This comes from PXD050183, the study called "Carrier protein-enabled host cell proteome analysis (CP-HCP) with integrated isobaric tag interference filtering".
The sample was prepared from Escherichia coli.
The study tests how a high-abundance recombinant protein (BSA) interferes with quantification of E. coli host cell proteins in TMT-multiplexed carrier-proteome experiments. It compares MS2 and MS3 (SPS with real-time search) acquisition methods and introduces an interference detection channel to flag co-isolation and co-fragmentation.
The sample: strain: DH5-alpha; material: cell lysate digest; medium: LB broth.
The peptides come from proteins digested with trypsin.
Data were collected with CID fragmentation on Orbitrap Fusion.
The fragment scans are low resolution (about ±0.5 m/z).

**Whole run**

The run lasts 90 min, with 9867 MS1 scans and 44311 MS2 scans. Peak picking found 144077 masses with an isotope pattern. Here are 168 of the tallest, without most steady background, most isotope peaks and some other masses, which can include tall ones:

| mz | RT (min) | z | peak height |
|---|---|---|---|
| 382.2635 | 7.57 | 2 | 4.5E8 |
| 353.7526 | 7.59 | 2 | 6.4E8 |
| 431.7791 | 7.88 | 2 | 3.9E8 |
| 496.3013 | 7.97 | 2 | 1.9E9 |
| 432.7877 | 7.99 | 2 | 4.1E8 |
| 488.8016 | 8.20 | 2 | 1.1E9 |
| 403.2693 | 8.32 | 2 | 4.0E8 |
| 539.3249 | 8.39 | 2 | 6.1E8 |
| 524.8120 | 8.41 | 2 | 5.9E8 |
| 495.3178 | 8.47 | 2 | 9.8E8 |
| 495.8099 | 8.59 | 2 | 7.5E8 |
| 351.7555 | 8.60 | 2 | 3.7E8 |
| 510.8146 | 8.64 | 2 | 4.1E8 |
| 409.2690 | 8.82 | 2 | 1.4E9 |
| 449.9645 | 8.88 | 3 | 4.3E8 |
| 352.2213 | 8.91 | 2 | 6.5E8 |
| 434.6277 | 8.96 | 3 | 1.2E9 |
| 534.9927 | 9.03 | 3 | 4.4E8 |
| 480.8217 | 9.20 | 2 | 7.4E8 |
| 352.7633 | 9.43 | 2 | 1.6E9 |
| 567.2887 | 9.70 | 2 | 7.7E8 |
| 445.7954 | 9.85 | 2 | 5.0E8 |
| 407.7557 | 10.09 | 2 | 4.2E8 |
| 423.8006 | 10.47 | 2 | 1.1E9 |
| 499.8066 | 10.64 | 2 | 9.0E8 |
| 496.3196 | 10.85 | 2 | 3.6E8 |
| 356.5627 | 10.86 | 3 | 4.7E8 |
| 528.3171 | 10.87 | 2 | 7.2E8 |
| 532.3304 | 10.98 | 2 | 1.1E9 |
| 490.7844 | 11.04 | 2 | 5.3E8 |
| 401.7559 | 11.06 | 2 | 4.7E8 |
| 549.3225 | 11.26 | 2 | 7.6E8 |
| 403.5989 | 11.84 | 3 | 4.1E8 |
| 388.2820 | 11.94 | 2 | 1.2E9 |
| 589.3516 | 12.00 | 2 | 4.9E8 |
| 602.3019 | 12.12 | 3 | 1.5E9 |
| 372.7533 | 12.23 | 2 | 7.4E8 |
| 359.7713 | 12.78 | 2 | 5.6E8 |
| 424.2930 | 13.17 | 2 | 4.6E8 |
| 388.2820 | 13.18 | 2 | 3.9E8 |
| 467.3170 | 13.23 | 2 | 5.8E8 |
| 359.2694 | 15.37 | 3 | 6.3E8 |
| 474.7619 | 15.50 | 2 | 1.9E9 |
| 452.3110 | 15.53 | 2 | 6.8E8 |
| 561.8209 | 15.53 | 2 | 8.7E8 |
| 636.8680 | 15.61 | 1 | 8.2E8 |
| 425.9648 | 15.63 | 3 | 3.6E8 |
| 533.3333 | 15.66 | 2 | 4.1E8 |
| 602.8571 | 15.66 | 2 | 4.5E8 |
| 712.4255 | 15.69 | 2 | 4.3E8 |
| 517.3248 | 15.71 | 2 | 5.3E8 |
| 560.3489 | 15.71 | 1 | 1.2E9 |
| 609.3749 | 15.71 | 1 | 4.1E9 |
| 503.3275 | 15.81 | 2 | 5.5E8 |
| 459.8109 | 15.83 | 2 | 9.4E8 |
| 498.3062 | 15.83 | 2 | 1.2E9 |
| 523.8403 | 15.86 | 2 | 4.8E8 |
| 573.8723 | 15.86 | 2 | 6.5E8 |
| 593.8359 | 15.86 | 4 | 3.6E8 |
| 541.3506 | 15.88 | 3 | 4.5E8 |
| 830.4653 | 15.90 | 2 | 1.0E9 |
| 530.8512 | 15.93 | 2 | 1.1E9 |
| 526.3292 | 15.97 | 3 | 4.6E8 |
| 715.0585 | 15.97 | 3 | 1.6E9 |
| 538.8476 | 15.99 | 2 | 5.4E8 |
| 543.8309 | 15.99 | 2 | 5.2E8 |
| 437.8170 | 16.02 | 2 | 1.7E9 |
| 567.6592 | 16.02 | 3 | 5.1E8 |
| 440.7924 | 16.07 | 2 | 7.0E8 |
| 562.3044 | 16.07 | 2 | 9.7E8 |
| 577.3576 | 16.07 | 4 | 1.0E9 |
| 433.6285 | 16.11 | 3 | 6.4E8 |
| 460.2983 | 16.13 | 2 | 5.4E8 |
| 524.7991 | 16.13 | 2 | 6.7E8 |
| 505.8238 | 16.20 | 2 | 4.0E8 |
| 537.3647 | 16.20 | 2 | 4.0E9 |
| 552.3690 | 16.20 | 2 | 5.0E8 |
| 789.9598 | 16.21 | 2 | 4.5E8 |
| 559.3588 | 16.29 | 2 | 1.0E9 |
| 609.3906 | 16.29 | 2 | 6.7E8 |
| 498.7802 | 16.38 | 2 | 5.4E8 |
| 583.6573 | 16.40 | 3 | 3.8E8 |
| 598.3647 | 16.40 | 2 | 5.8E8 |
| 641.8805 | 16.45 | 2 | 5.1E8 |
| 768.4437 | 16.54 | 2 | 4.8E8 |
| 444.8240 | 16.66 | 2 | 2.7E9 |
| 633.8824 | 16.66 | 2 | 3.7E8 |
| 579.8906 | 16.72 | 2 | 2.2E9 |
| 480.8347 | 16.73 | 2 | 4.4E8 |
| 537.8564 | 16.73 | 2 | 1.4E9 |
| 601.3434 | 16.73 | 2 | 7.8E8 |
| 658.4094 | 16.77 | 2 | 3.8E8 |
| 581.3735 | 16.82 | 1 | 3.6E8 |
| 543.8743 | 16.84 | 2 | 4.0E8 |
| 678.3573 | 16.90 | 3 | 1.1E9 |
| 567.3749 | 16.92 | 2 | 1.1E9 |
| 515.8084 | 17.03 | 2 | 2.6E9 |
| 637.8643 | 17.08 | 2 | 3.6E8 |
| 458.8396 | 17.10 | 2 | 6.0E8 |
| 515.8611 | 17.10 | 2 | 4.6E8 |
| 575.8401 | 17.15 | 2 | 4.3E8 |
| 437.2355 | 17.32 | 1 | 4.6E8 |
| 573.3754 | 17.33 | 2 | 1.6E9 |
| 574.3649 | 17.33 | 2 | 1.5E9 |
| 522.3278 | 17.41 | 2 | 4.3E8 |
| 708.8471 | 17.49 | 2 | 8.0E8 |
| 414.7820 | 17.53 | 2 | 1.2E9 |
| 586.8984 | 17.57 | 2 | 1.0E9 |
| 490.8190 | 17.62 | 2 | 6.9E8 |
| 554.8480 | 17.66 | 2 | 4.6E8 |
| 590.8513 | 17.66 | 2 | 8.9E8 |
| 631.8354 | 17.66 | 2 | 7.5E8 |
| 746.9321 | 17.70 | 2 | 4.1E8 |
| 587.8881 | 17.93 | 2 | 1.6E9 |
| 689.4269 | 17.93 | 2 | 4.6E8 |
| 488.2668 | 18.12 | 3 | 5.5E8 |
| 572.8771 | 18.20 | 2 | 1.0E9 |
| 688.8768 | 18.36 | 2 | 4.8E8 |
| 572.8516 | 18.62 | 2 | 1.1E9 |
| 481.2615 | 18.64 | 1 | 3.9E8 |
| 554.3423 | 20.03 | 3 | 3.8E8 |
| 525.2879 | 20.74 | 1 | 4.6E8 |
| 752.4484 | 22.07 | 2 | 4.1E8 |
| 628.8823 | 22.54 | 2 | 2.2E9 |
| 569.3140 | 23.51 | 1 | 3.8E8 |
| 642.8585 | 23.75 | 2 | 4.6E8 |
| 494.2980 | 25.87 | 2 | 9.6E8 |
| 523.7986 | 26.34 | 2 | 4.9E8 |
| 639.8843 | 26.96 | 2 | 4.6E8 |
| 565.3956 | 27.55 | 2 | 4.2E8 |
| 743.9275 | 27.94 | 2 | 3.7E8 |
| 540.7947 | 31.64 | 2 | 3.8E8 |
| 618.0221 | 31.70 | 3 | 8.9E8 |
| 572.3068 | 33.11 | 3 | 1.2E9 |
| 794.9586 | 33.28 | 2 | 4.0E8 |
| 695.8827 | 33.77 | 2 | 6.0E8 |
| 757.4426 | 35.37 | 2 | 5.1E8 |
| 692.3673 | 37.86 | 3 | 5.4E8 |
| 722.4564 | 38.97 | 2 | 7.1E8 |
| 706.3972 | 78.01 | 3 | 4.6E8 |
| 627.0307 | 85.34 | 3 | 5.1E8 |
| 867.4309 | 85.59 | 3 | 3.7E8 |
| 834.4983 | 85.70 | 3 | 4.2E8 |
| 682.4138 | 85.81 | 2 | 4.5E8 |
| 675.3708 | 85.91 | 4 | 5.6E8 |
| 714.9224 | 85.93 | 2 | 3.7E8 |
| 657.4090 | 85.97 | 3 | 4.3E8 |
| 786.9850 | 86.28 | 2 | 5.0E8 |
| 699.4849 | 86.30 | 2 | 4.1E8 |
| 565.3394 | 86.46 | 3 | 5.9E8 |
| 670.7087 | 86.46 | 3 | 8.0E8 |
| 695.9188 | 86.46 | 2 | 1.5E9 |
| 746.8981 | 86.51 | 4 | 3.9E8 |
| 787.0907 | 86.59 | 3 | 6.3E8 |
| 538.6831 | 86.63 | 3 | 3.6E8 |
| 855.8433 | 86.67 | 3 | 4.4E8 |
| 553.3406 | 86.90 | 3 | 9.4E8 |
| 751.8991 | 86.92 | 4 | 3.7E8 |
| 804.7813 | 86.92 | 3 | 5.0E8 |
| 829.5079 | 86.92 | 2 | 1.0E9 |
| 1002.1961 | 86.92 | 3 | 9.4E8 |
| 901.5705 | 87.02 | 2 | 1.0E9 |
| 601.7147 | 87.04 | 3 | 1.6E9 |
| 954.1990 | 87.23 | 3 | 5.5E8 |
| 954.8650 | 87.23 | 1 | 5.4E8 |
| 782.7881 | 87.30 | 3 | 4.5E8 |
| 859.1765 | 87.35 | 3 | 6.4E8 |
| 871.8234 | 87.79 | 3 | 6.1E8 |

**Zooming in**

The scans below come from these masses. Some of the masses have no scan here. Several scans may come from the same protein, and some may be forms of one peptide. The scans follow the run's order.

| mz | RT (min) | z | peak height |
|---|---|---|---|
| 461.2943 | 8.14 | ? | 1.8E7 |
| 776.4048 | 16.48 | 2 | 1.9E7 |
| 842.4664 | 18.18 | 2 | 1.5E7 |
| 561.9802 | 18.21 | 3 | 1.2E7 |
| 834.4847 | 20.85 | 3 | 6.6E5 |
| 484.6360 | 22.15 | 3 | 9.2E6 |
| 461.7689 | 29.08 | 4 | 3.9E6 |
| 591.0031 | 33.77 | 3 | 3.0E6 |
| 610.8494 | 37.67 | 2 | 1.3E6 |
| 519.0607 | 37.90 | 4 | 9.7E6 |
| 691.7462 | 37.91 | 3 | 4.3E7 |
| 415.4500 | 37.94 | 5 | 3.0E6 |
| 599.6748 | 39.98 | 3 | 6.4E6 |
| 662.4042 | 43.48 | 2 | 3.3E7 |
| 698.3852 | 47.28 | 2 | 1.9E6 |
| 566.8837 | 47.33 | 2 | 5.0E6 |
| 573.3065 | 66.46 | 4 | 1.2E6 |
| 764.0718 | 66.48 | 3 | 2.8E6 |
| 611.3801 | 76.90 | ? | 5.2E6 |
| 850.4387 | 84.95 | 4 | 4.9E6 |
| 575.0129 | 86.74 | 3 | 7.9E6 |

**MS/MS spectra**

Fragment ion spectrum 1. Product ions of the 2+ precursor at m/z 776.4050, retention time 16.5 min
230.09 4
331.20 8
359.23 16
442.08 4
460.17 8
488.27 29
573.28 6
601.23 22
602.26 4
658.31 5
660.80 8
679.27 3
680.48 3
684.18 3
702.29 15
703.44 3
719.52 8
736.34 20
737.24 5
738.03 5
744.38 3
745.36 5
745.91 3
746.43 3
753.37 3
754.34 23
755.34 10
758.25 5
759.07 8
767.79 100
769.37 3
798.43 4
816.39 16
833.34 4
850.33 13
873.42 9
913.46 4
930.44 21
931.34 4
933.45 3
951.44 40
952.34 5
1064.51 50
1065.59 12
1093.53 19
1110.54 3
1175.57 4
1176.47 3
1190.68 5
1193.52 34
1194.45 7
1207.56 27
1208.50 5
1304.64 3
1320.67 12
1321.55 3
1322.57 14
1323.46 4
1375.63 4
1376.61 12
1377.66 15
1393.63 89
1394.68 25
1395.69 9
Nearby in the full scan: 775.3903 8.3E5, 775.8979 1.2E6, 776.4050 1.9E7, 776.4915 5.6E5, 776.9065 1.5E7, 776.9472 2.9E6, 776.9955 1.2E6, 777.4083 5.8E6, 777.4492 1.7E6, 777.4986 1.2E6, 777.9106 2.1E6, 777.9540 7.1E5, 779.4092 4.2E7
Proposed sequence: (+229.16)-EELTNGGYNIGR, 0.99
Labelled peaks: 679.27 y6 | 736.34 y7 | 850.33 y8 | 951.44 y9 | 1064.51 y10 | 1193.52 y11 | 359.23 b1 | 488.27 b2 | 601.23 b3 | 702.29 b4 | 816.39 b5 | 873.42 b6 | 930.44 b7 | 1093.53 b8 | 1207.56 b9 | 1320.67 b10 | 1377.66 b11 | 833.34 y8-NH3 | 933.45 y9-H2O | 1175.57 y11-H2O | 798.43 b5-H2O | 913.46 b7-NH3 | 331.20 a1 | 460.17 a2 | 573.28 a3 | 767.79 prec-H2O^2 | 602.26 b3+i | 703.44 b4+i | 737.24 y7+i | 931.34 b7+i | 952.34 y9+i | 1065.59 y10+i | 1194.45 y11+i | 1208.50 b9+i | 1321.55 b10+i

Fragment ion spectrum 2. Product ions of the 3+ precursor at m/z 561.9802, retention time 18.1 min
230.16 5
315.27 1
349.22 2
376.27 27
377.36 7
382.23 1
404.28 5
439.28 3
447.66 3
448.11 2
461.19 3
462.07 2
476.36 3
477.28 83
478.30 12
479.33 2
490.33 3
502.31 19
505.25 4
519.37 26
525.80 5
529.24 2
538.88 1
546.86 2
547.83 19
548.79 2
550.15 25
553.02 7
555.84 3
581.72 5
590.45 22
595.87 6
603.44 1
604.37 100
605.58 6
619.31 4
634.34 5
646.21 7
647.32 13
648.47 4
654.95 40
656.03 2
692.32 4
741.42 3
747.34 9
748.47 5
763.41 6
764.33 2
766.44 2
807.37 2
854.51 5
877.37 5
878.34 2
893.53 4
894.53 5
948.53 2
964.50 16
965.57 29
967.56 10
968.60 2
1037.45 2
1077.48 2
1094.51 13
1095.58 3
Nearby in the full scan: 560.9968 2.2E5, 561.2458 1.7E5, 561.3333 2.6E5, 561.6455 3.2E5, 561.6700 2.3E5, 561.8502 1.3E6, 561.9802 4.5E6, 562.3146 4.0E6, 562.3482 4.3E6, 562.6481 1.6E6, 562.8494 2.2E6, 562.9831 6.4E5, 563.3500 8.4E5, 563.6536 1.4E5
Proposed sequence: (+229.16)-ADIYANC(+57.02)GITK(+229.16), 0.99
Labelled peaks: 376.27 y1 | 477.28 y2 | 590.45 y3 | 647.32 y4 | 404.28 y5^2 | 461.19 y6^2 | 763.41 b5 | 877.37 b6 | 439.28 b6^2 | 1037.45 b7 | 519.37 b7^2 | 1094.51 b8 | 547.83 b8^2 | 604.37 b9^2 | 654.95 b10^2 | 377.36 y1+i | 478.30 y2+i | 648.47 y4+i | 764.33 b5+i | 878.34 b6+i | 1095.58 b8+i

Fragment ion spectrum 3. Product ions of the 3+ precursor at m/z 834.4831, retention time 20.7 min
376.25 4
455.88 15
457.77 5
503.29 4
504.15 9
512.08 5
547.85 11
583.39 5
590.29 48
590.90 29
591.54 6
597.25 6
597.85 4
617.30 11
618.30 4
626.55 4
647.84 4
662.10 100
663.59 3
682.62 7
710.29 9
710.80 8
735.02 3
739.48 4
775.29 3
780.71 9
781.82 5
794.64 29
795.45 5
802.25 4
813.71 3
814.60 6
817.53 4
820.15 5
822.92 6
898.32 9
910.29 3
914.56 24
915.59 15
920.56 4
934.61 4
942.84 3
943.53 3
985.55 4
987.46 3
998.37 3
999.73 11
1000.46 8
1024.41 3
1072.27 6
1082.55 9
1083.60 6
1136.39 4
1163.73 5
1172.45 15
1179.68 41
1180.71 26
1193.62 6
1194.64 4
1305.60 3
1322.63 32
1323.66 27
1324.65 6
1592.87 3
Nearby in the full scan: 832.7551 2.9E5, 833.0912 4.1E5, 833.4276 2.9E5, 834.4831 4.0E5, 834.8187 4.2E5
Proposed sequence: (+229.16)-TGNRHDLAVEPPAPTVLQK(+229.16), 0.99
Labelled peaks: 376.25 y1 | 504.15 y2 | 617.30 y3 | 817.53 y5 | 914.56 y6 | 457.77 y6^2 | 985.55 y7 | 1082.55 y8 | 1179.68 y9 | 590.29 y9^2 | 1000.46 y16^2 | 910.29 b6 | 455.88 b6^2 | 547.85 b8^2 | 1193.62 b9 | 597.25 b9^2 | 1322.63 b10 | 662.10 b10^2 | 710.29 b11^2 | 794.64 b13^2 | 942.84 b16^2 | 999.73 b17^2 | 1305.60 b10-NH3 | 618.30 y3+i | 915.59 y6+i | 1083.60 y8+i | 1180.71 y9+i | 1194.64 b9+i | 1323.66 b10+i

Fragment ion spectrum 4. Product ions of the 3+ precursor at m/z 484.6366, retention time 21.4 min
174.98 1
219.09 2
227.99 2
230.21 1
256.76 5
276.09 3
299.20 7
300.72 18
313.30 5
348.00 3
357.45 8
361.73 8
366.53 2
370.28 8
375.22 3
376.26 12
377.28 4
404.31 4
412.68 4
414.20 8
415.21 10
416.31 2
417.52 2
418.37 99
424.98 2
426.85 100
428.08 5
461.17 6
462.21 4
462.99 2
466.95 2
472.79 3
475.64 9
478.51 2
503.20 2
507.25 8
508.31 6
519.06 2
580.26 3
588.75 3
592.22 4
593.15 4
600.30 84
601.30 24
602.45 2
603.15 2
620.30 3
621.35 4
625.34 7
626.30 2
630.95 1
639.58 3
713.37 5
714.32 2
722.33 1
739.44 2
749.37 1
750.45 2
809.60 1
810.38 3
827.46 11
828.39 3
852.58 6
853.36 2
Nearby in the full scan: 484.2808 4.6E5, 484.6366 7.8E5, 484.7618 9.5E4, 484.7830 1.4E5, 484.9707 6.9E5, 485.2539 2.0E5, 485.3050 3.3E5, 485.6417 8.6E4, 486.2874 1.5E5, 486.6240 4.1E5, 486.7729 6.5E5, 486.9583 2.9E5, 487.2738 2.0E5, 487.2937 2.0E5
Proposed sequence: K(+229.16)GPLNLPNLTR, 0.90 or (+229.16)-KGPLNLPNLTR, 0.05
Labelled peaks (best match): 276.09 y2 | 600.30 y5 | 300.72 y5^2 | 713.37 y6 | 357.45 y6^2 | 827.46 y7 | 414.20 y7^2 | 415.21 b2 | 625.34 b4 | 739.44 b5 | 370.28 b5^2 | 852.58 b6 | 426.85 b6^2 | 475.64 b7^2 | 810.38 y7-NH3 | 416.31 b2+i | 601.30 y5+i | 626.30 b4+i | 714.32 y6+i | 828.39 y7+i

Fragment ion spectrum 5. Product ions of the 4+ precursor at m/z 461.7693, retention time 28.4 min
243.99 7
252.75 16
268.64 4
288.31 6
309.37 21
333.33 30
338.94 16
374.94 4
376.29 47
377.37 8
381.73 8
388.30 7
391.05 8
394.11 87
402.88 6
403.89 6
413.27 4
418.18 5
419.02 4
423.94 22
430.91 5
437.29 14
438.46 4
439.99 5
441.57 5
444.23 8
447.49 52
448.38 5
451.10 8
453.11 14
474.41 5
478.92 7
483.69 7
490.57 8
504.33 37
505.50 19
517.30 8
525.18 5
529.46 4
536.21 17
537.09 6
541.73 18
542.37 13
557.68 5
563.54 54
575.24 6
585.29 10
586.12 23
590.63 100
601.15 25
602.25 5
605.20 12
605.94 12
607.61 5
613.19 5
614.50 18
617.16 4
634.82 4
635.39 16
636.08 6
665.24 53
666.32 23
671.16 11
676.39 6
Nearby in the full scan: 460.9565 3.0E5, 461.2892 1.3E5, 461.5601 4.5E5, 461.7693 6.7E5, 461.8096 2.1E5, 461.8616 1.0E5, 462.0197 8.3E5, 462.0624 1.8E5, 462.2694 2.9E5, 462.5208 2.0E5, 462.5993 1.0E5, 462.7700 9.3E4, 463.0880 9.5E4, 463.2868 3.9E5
Relative to scan 3, the neutral mass is about 657.38 Da lighter. The peaks in common include that scan's y1, y2 and y9^2. Shifted by that mass, divided by the ion's charge: scan 3's b9 to 536.21 (b5 here), b10 to 665.24 (b6 here), b10^2 to 333.33 (b6^2 here), b11^2 to 381.73 (b7^2 here), b16^2 to 614.50 (b12^2 here).
Proposed sequence: HDLAVEPPAPTVLQK(+229.16), 0.99
Labelled peaks: 376.29 y1 | 504.33 y2 | 309.37 y3^2 | 541.73 y8^2 | 590.63 y9^2 | 437.29 b4 | 536.21 b5 | 665.24 b6 | 333.33 b6^2 | 381.73 b7^2 | 614.50 b12^2 | 671.16 b13^2 | 377.37 y1+i | 438.46 b4+i | 537.09 b5+i | 666.32 b6+i

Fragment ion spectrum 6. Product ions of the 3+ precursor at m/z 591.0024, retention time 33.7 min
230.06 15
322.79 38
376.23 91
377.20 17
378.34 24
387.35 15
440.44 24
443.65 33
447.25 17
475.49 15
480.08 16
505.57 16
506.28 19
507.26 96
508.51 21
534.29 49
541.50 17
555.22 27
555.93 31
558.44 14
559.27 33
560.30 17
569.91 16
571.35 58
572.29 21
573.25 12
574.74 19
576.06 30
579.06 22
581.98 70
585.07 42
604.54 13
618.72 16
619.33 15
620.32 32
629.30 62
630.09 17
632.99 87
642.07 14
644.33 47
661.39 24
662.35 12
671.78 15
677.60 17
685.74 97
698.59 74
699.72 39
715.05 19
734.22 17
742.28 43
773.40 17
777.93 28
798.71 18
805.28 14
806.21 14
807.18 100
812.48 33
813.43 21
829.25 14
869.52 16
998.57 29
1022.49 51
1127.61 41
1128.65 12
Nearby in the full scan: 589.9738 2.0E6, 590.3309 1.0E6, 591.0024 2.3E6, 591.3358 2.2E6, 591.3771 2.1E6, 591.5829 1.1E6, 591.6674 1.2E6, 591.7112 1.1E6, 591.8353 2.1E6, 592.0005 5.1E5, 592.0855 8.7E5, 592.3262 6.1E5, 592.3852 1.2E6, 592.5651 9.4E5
Proposed sequence: (+229.16)-ILDQLGEEHMK(+229.16), 0.99
Labelled peaks: 376.23 y1 | 507.26 y2 | 644.33 y3 | 322.79 y3^2 | 773.40 y4 | 387.35 y4^2 | 480.08 y6^2 | 715.05 y10^2 | 571.35 b3 | 812.48 b5 | 869.52 b6 | 998.57 b7 | 1127.61 b8 | 632.99 b9^2 | 698.59 b10^2 | 585.07 prec-H2O^3 | 377.20 y1+i | 572.29 b3+i | 813.43 b5+i | 1128.65 b8+i

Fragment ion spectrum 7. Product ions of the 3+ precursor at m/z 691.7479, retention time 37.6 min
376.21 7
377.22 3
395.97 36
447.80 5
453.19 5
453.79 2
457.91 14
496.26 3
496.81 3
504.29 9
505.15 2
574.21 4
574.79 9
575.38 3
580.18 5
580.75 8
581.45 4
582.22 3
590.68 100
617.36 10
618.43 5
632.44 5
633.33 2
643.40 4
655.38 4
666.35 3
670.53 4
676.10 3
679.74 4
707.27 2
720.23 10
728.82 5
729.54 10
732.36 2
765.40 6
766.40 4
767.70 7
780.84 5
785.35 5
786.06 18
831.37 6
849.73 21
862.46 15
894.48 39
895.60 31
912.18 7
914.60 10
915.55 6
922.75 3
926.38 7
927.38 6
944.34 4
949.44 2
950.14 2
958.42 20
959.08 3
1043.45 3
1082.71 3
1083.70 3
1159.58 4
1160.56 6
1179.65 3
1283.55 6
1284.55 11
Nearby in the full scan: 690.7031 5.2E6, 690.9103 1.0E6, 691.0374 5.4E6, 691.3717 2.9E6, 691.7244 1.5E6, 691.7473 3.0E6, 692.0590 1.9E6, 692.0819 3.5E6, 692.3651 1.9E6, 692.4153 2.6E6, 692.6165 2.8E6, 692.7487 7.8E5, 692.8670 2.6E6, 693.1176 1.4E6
Against scan 5, the neutral mass is about 229.17 Da heavier. The peaks in common include scan 5's y1, y2 and y9^2. Shifted by that mass, divided by the ion's charge: that scan's b4 to 666.35, b5 to 765.40, b6 to 894.48, b7^2 to 496.26, b12^2 to 728.82.
Proposed sequence: (+229.16)-HDLAVEPPAPTVLQK(+229.16), 0.99
Labelled peaks: 376.21 y1 | 504.29 y2 | 617.36 y3 | 914.60 y6 | 457.91 y6^2 | 1082.71 y8 | 1179.65 y9 | 590.68 y9^2 | 666.35 b4 | 765.40 b5 | 894.48 b6 | 496.26 b7^2 | 1159.58 b9 | 728.82 b12^2 | 849.73 b14^2 | 720.23 b12-H2O^2 or b12-NH3^2 | 505.15 y2+i | 618.43 y3+i | 766.40 b5+i | 915.55 y6+i

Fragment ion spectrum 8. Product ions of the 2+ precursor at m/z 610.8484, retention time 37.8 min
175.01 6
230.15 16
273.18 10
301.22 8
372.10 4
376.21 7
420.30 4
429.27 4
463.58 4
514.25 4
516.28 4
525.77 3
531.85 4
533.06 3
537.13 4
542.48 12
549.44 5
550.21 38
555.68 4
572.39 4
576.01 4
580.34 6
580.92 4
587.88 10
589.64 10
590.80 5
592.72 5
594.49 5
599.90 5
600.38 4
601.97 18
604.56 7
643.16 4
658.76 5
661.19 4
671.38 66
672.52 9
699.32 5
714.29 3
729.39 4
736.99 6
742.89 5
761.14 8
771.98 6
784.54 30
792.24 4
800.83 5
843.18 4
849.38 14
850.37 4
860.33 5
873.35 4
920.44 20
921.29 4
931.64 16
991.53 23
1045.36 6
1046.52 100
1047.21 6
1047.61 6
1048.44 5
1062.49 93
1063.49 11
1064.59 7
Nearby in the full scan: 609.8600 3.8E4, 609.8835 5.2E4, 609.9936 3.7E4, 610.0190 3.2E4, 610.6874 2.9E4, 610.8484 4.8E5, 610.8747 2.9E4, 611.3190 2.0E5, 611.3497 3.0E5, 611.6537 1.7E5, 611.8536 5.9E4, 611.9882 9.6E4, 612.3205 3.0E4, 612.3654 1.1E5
Proposed sequence: (+229.16)-AAGLELFDR, 0.99
Labelled peaks: 175.01 y1 | 550.21 y4 | 849.38 y7 | 920.44 y8 | 301.22 b1 | 372.10 b2 | 429.27 b3 | 542.48 b4 | 671.38 b5 | 784.54 b6 | 931.64 b7 | 1046.52 b8 | 273.18 a1 | 601.97 prec-H2O^2 | 672.52 b5+i | 850.37 y7+i | 921.29 y8+i

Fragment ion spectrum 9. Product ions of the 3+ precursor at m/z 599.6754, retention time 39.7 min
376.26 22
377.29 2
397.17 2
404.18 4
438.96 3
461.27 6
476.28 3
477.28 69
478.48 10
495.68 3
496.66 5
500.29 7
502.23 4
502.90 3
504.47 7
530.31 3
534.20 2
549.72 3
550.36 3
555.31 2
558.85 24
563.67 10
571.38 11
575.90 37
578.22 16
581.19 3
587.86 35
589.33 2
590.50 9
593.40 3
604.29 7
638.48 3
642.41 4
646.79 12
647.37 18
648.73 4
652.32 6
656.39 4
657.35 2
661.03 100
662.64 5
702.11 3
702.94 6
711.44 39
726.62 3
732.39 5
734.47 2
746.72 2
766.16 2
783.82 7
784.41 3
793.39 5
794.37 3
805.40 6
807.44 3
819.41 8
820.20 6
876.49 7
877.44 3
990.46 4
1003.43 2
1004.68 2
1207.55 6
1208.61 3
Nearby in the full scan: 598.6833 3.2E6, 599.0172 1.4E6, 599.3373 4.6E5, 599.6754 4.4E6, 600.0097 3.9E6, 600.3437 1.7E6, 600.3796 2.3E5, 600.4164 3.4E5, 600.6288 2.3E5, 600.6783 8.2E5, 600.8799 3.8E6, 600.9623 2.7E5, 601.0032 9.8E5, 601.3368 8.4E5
Relative to scan 2, this peptide measures about 113.09 Da heavier. Recurring here: that scan's y1, y2, y3, y4 and y6^2. Moved by the same mass, divided by the ion's charge: scan 2's b5 to 876.49 (b6 here), b6 to 990.46 (b7 here), b7^2 to 575.90 (b8^2 here), b8 to 1207.55 (b9 here), b8^2 to 604.29 (b9^2 here).
Proposed sequence: (+229.16)-IADIYANC(+57.02)GITK(+229.16), 0.99
Labelled peaks: 376.26 y1 | 477.28 y2 | 590.50 y3 | 647.37 y4 | 807.44 y5 | 461.27 y6^2 | 578.22 y8^2 | 642.41 b4 | 805.40 b5 | 876.49 b6 | 990.46 b7 | 575.90 b8^2 | 1207.55 b9 | 604.29 b9^2 | 661.03 b10^2 | 711.44 b11^2 | 377.29 y1+i | 478.48 y2+i | 877.44 b6+i | 1208.61 b9+i

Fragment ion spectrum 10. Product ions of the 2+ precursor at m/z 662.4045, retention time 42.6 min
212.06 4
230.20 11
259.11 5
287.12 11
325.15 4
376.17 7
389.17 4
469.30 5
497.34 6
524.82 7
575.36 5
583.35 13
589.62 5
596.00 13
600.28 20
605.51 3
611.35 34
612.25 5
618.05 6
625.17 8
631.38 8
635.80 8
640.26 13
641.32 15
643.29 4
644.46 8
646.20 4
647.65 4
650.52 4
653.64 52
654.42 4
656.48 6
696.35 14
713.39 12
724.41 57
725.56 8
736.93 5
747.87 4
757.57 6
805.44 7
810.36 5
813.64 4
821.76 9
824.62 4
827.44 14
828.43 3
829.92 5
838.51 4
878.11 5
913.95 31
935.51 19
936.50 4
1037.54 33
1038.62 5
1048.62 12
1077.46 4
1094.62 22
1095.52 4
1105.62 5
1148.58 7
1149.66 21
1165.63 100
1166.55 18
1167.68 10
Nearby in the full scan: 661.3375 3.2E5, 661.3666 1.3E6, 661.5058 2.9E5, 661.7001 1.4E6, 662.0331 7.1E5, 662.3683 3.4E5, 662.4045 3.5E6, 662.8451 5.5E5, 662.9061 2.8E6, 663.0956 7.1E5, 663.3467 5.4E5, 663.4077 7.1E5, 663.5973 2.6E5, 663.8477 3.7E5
Compared with scan 4, this peptide measures about 128.09 Da lighter. Shared peaks include that scan's y5, y6 and y7. Shifted by that mass: scan 4's b2 to 287.12 (b1 here), b4 to 497.34 (b3 here), b5 to 611.35 (b4 here), b6 to 724.41 (b5 here).
Proposed sequence: (+229.16)-GPLNLPNLTR, 0.99
Labelled peaks: 389.17 y3 | 600.28 y5 | 713.39 y6 | 827.44 y7 | 1037.54 y9 | 287.12 b1 | 497.34 b3 | 611.35 b4 | 724.41 b5 | 935.51 b7 | 1048.62 b8 | 1149.66 b9 | 696.35 y6-NH3 | 810.36 y7-NH3 | 469.30 a3 | 583.35 a4 | 653.64 prec-H2O^2 | 612.25 b4+i | 725.56 b5+i | 828.43 y7+i | 936.50 b7+i | 1038.62 y9+i

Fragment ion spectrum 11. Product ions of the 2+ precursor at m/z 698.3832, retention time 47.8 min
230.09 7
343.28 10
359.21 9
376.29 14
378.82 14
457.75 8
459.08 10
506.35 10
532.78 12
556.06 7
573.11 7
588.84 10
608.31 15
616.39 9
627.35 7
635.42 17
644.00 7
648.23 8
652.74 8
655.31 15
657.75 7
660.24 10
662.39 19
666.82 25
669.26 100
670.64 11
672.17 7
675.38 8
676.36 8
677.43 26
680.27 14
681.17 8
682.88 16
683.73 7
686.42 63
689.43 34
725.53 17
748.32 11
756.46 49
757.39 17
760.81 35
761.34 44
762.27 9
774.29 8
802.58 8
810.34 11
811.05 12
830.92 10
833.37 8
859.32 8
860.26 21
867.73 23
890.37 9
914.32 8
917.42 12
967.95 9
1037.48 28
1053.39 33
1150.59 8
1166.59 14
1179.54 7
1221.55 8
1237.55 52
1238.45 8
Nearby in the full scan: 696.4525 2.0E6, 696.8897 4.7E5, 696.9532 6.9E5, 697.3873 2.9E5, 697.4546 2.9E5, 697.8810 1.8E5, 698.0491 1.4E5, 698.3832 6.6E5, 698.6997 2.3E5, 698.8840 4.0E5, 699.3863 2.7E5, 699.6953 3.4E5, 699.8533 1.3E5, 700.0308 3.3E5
Proposed sequence: (+229.16)-LYELC(+57.02)EIAR, 0.99
Labelled peaks: 359.21 y3 | 648.23 y5 | 761.34 y6 | 890.37 y7 | 1053.39 y8 | 343.28 b1 | 506.35 b2 | 635.42 b3 | 748.32 b4 | 1037.48 b6 | 1150.59 b7 | 1221.55 b8 | 689.43 prec-H2O^2 | 762.27 y6+i

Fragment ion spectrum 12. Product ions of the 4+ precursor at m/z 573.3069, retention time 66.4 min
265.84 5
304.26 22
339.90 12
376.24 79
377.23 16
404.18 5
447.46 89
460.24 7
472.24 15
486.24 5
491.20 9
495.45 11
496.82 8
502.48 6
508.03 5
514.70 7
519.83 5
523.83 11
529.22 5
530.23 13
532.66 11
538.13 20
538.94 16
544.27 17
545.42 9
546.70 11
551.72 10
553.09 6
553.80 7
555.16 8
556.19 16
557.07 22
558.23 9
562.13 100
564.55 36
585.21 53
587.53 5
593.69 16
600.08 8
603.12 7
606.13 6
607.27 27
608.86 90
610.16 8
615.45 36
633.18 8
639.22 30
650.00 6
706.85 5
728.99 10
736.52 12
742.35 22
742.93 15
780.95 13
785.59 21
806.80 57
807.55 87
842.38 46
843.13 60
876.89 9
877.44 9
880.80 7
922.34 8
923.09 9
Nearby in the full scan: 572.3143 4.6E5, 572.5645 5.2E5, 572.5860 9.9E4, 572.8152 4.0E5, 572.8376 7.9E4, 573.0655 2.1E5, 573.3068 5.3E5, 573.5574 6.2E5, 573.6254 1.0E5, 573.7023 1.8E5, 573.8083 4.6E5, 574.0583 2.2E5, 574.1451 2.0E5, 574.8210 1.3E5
Proposed sequence: (+229.16)-FGDVGADTLGHIAEAC(+57.02)AK(+229.16), 0.99
Labelled peaks: 376.24 y1 | 447.46 y2 | 607.27 y3 | 304.26 y3^2 | 339.90 y4^2 | 807.55 y5 | 404.18 y5^2 | 593.69 y9^2 | 650.00 y10^2 | 706.85 b12^2 | 742.35 b13^2 | 806.80 b14^2 | 842.38 b15^2 | 922.34 b16^2

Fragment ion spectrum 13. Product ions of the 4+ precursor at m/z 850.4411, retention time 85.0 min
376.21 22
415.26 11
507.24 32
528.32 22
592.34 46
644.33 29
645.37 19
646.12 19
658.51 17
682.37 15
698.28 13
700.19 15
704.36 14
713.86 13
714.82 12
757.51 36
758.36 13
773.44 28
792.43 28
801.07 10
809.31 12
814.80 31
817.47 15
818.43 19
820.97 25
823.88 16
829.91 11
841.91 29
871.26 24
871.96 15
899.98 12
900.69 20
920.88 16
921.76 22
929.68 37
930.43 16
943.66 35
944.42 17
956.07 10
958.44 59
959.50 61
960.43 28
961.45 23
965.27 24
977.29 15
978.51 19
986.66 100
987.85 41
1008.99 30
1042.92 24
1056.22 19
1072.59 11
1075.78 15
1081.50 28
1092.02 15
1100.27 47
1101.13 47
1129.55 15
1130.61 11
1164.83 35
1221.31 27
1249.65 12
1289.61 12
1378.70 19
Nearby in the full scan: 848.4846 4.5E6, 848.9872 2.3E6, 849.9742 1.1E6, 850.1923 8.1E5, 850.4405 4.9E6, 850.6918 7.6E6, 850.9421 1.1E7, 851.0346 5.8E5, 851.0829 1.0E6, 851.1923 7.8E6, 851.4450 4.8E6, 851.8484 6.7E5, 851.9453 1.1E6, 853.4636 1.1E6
Compared with scan 6, the neutral mass is about 1627.75 Da heavier. The peaks in common include that scan's y1, y2, y3 and y4.
Proposed sequence: (+229.16)-ANLPGYLGNC(+57.02)HSSGTVILDQLGEEHMK(+229.16), 0.99
Labelled peaks: 376.21 y1 | 507.24 y2 | 644.33 y3 | 773.44 y4 | 959.50 y6 | 1072.59 y7 | 899.98 y14^2 | 943.66 y15^2 | 1221.31 y20^2 | 814.80 y20^3 | 415.26 b2 | 528.32 b3 | 682.37 b5 | 958.44 b7 | 1129.55 b9 | 1289.61 b10 | 713.86 b11^2 | 801.07 b13^2 | 929.68 b16^2 | 1042.92 b18^2 | 1100.27 b19^2 | 817.47 a6 | 658.51 y9^2 or y16^3 | 757.51 b12^2 or y18^3 | 960.43 y6+i | 1130.61 b9+i

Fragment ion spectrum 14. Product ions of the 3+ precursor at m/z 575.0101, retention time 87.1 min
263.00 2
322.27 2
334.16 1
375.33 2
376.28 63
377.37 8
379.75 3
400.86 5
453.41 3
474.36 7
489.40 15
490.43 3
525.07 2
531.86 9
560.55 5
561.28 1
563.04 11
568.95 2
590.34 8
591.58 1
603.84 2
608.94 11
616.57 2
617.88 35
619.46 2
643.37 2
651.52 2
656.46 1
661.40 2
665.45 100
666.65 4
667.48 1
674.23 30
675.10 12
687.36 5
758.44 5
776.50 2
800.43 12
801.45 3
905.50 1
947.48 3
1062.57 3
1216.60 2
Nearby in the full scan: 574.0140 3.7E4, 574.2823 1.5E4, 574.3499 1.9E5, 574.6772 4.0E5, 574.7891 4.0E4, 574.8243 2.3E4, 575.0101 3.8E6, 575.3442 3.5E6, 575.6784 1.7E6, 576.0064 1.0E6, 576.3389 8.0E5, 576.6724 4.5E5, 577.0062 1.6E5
Proposed sequence: (+229.16)-TGLDALFDATIK(+229.16), 0.99
Labelled peaks: 376.28 y1 | 489.40 y2 | 590.34 y3 | 661.40 y4 | 776.50 y5 | 687.36 b5 | 800.43 b6 | 400.86 b6^2 | 947.48 b7 | 474.36 b7^2 | 1062.57 b8 | 531.86 b8^2 | 617.88 b10^2 | 674.23 b11^2 | 643.37 y4-H2O | 758.44 y5-H2O | 453.41 y6-H2O^2 | 1216.60 b10-H2O | 608.94 b10-H2O^2 | 665.45 b11-H2O^2 | 568.95 prec-H2O^3 | 377.37 y1+i | 490.43 y2+i | 801.45 b6+i

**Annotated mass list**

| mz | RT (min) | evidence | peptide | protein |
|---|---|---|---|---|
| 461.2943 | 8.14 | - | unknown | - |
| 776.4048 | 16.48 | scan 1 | (+229.16)-EELTNGGYNIGR | deoB |
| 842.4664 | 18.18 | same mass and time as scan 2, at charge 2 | (+229.16)-ADIYANC(+57.02)GITK(+229.16) | deoB |
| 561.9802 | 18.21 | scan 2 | (+229.16)-ADIYANC(+57.02)GITK(+229.16) | deoB |
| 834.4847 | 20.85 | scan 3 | (+229.16)-TGNRHDLAVEPPAPTVLQK(+229.16) | deoB |
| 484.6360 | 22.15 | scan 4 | K(+229.16)GPLNLPNLTR (site uncertain) | deoB |
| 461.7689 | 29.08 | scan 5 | HDLAVEPPAPTVLQK(+229.16) | deoB |
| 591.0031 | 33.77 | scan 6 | (+229.16)-ILDQLGEEHMK(+229.16) | deoB |
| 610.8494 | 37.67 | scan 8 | (+229.16)-AAGLELFDR | deoB |
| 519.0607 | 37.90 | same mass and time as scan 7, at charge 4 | (+229.16)-HDLAVEPPAPTVLQK(+229.16) | deoB |
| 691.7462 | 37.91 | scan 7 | (+229.16)-HDLAVEPPAPTVLQK(+229.16) | deoB |
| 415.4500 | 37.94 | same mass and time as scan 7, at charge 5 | (+229.16)-HDLAVEPPAPTVLQK(+229.16) | deoB |
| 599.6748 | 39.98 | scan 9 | (+229.16)-IADIYANC(+57.02)GITK(+229.16) | deoB |
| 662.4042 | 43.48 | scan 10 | (+229.16)-GPLNLPNLTR | deoB |
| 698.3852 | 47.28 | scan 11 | (+229.16)-LYELC(+57.02)EIAR | deoB |
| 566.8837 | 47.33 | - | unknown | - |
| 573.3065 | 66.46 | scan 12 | (+229.16)-FGDVGADTLGHIAEAC(+57.02)AK(+229.16) | deoB |
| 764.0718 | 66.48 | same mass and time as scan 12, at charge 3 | (+229.16)-FGDVGADTLGHIAEAC(+57.02)AK(+229.16) | deoB |
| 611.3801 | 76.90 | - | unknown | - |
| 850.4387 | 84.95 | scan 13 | (+229.16)-ANLPGYLGNC(+57.02)HSSGTVILDQLGEEHMK(+229.16) | deoB |
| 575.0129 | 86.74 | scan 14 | (+229.16)-TGLDALFDATIK(+229.16) | deoB |

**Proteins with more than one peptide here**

- Scans 1, 2, 3, 4, 5, 6, 7, 8, 9, 10, 11, 12, 13 and 14: 13 peptides of Phosphopentomutase (deoB, P0A6K8). These scans cover residues 23-40, 48-58, 136-162, 190-210, 227-245, 260-271, 276-287 and 319-327 of its 407 residues.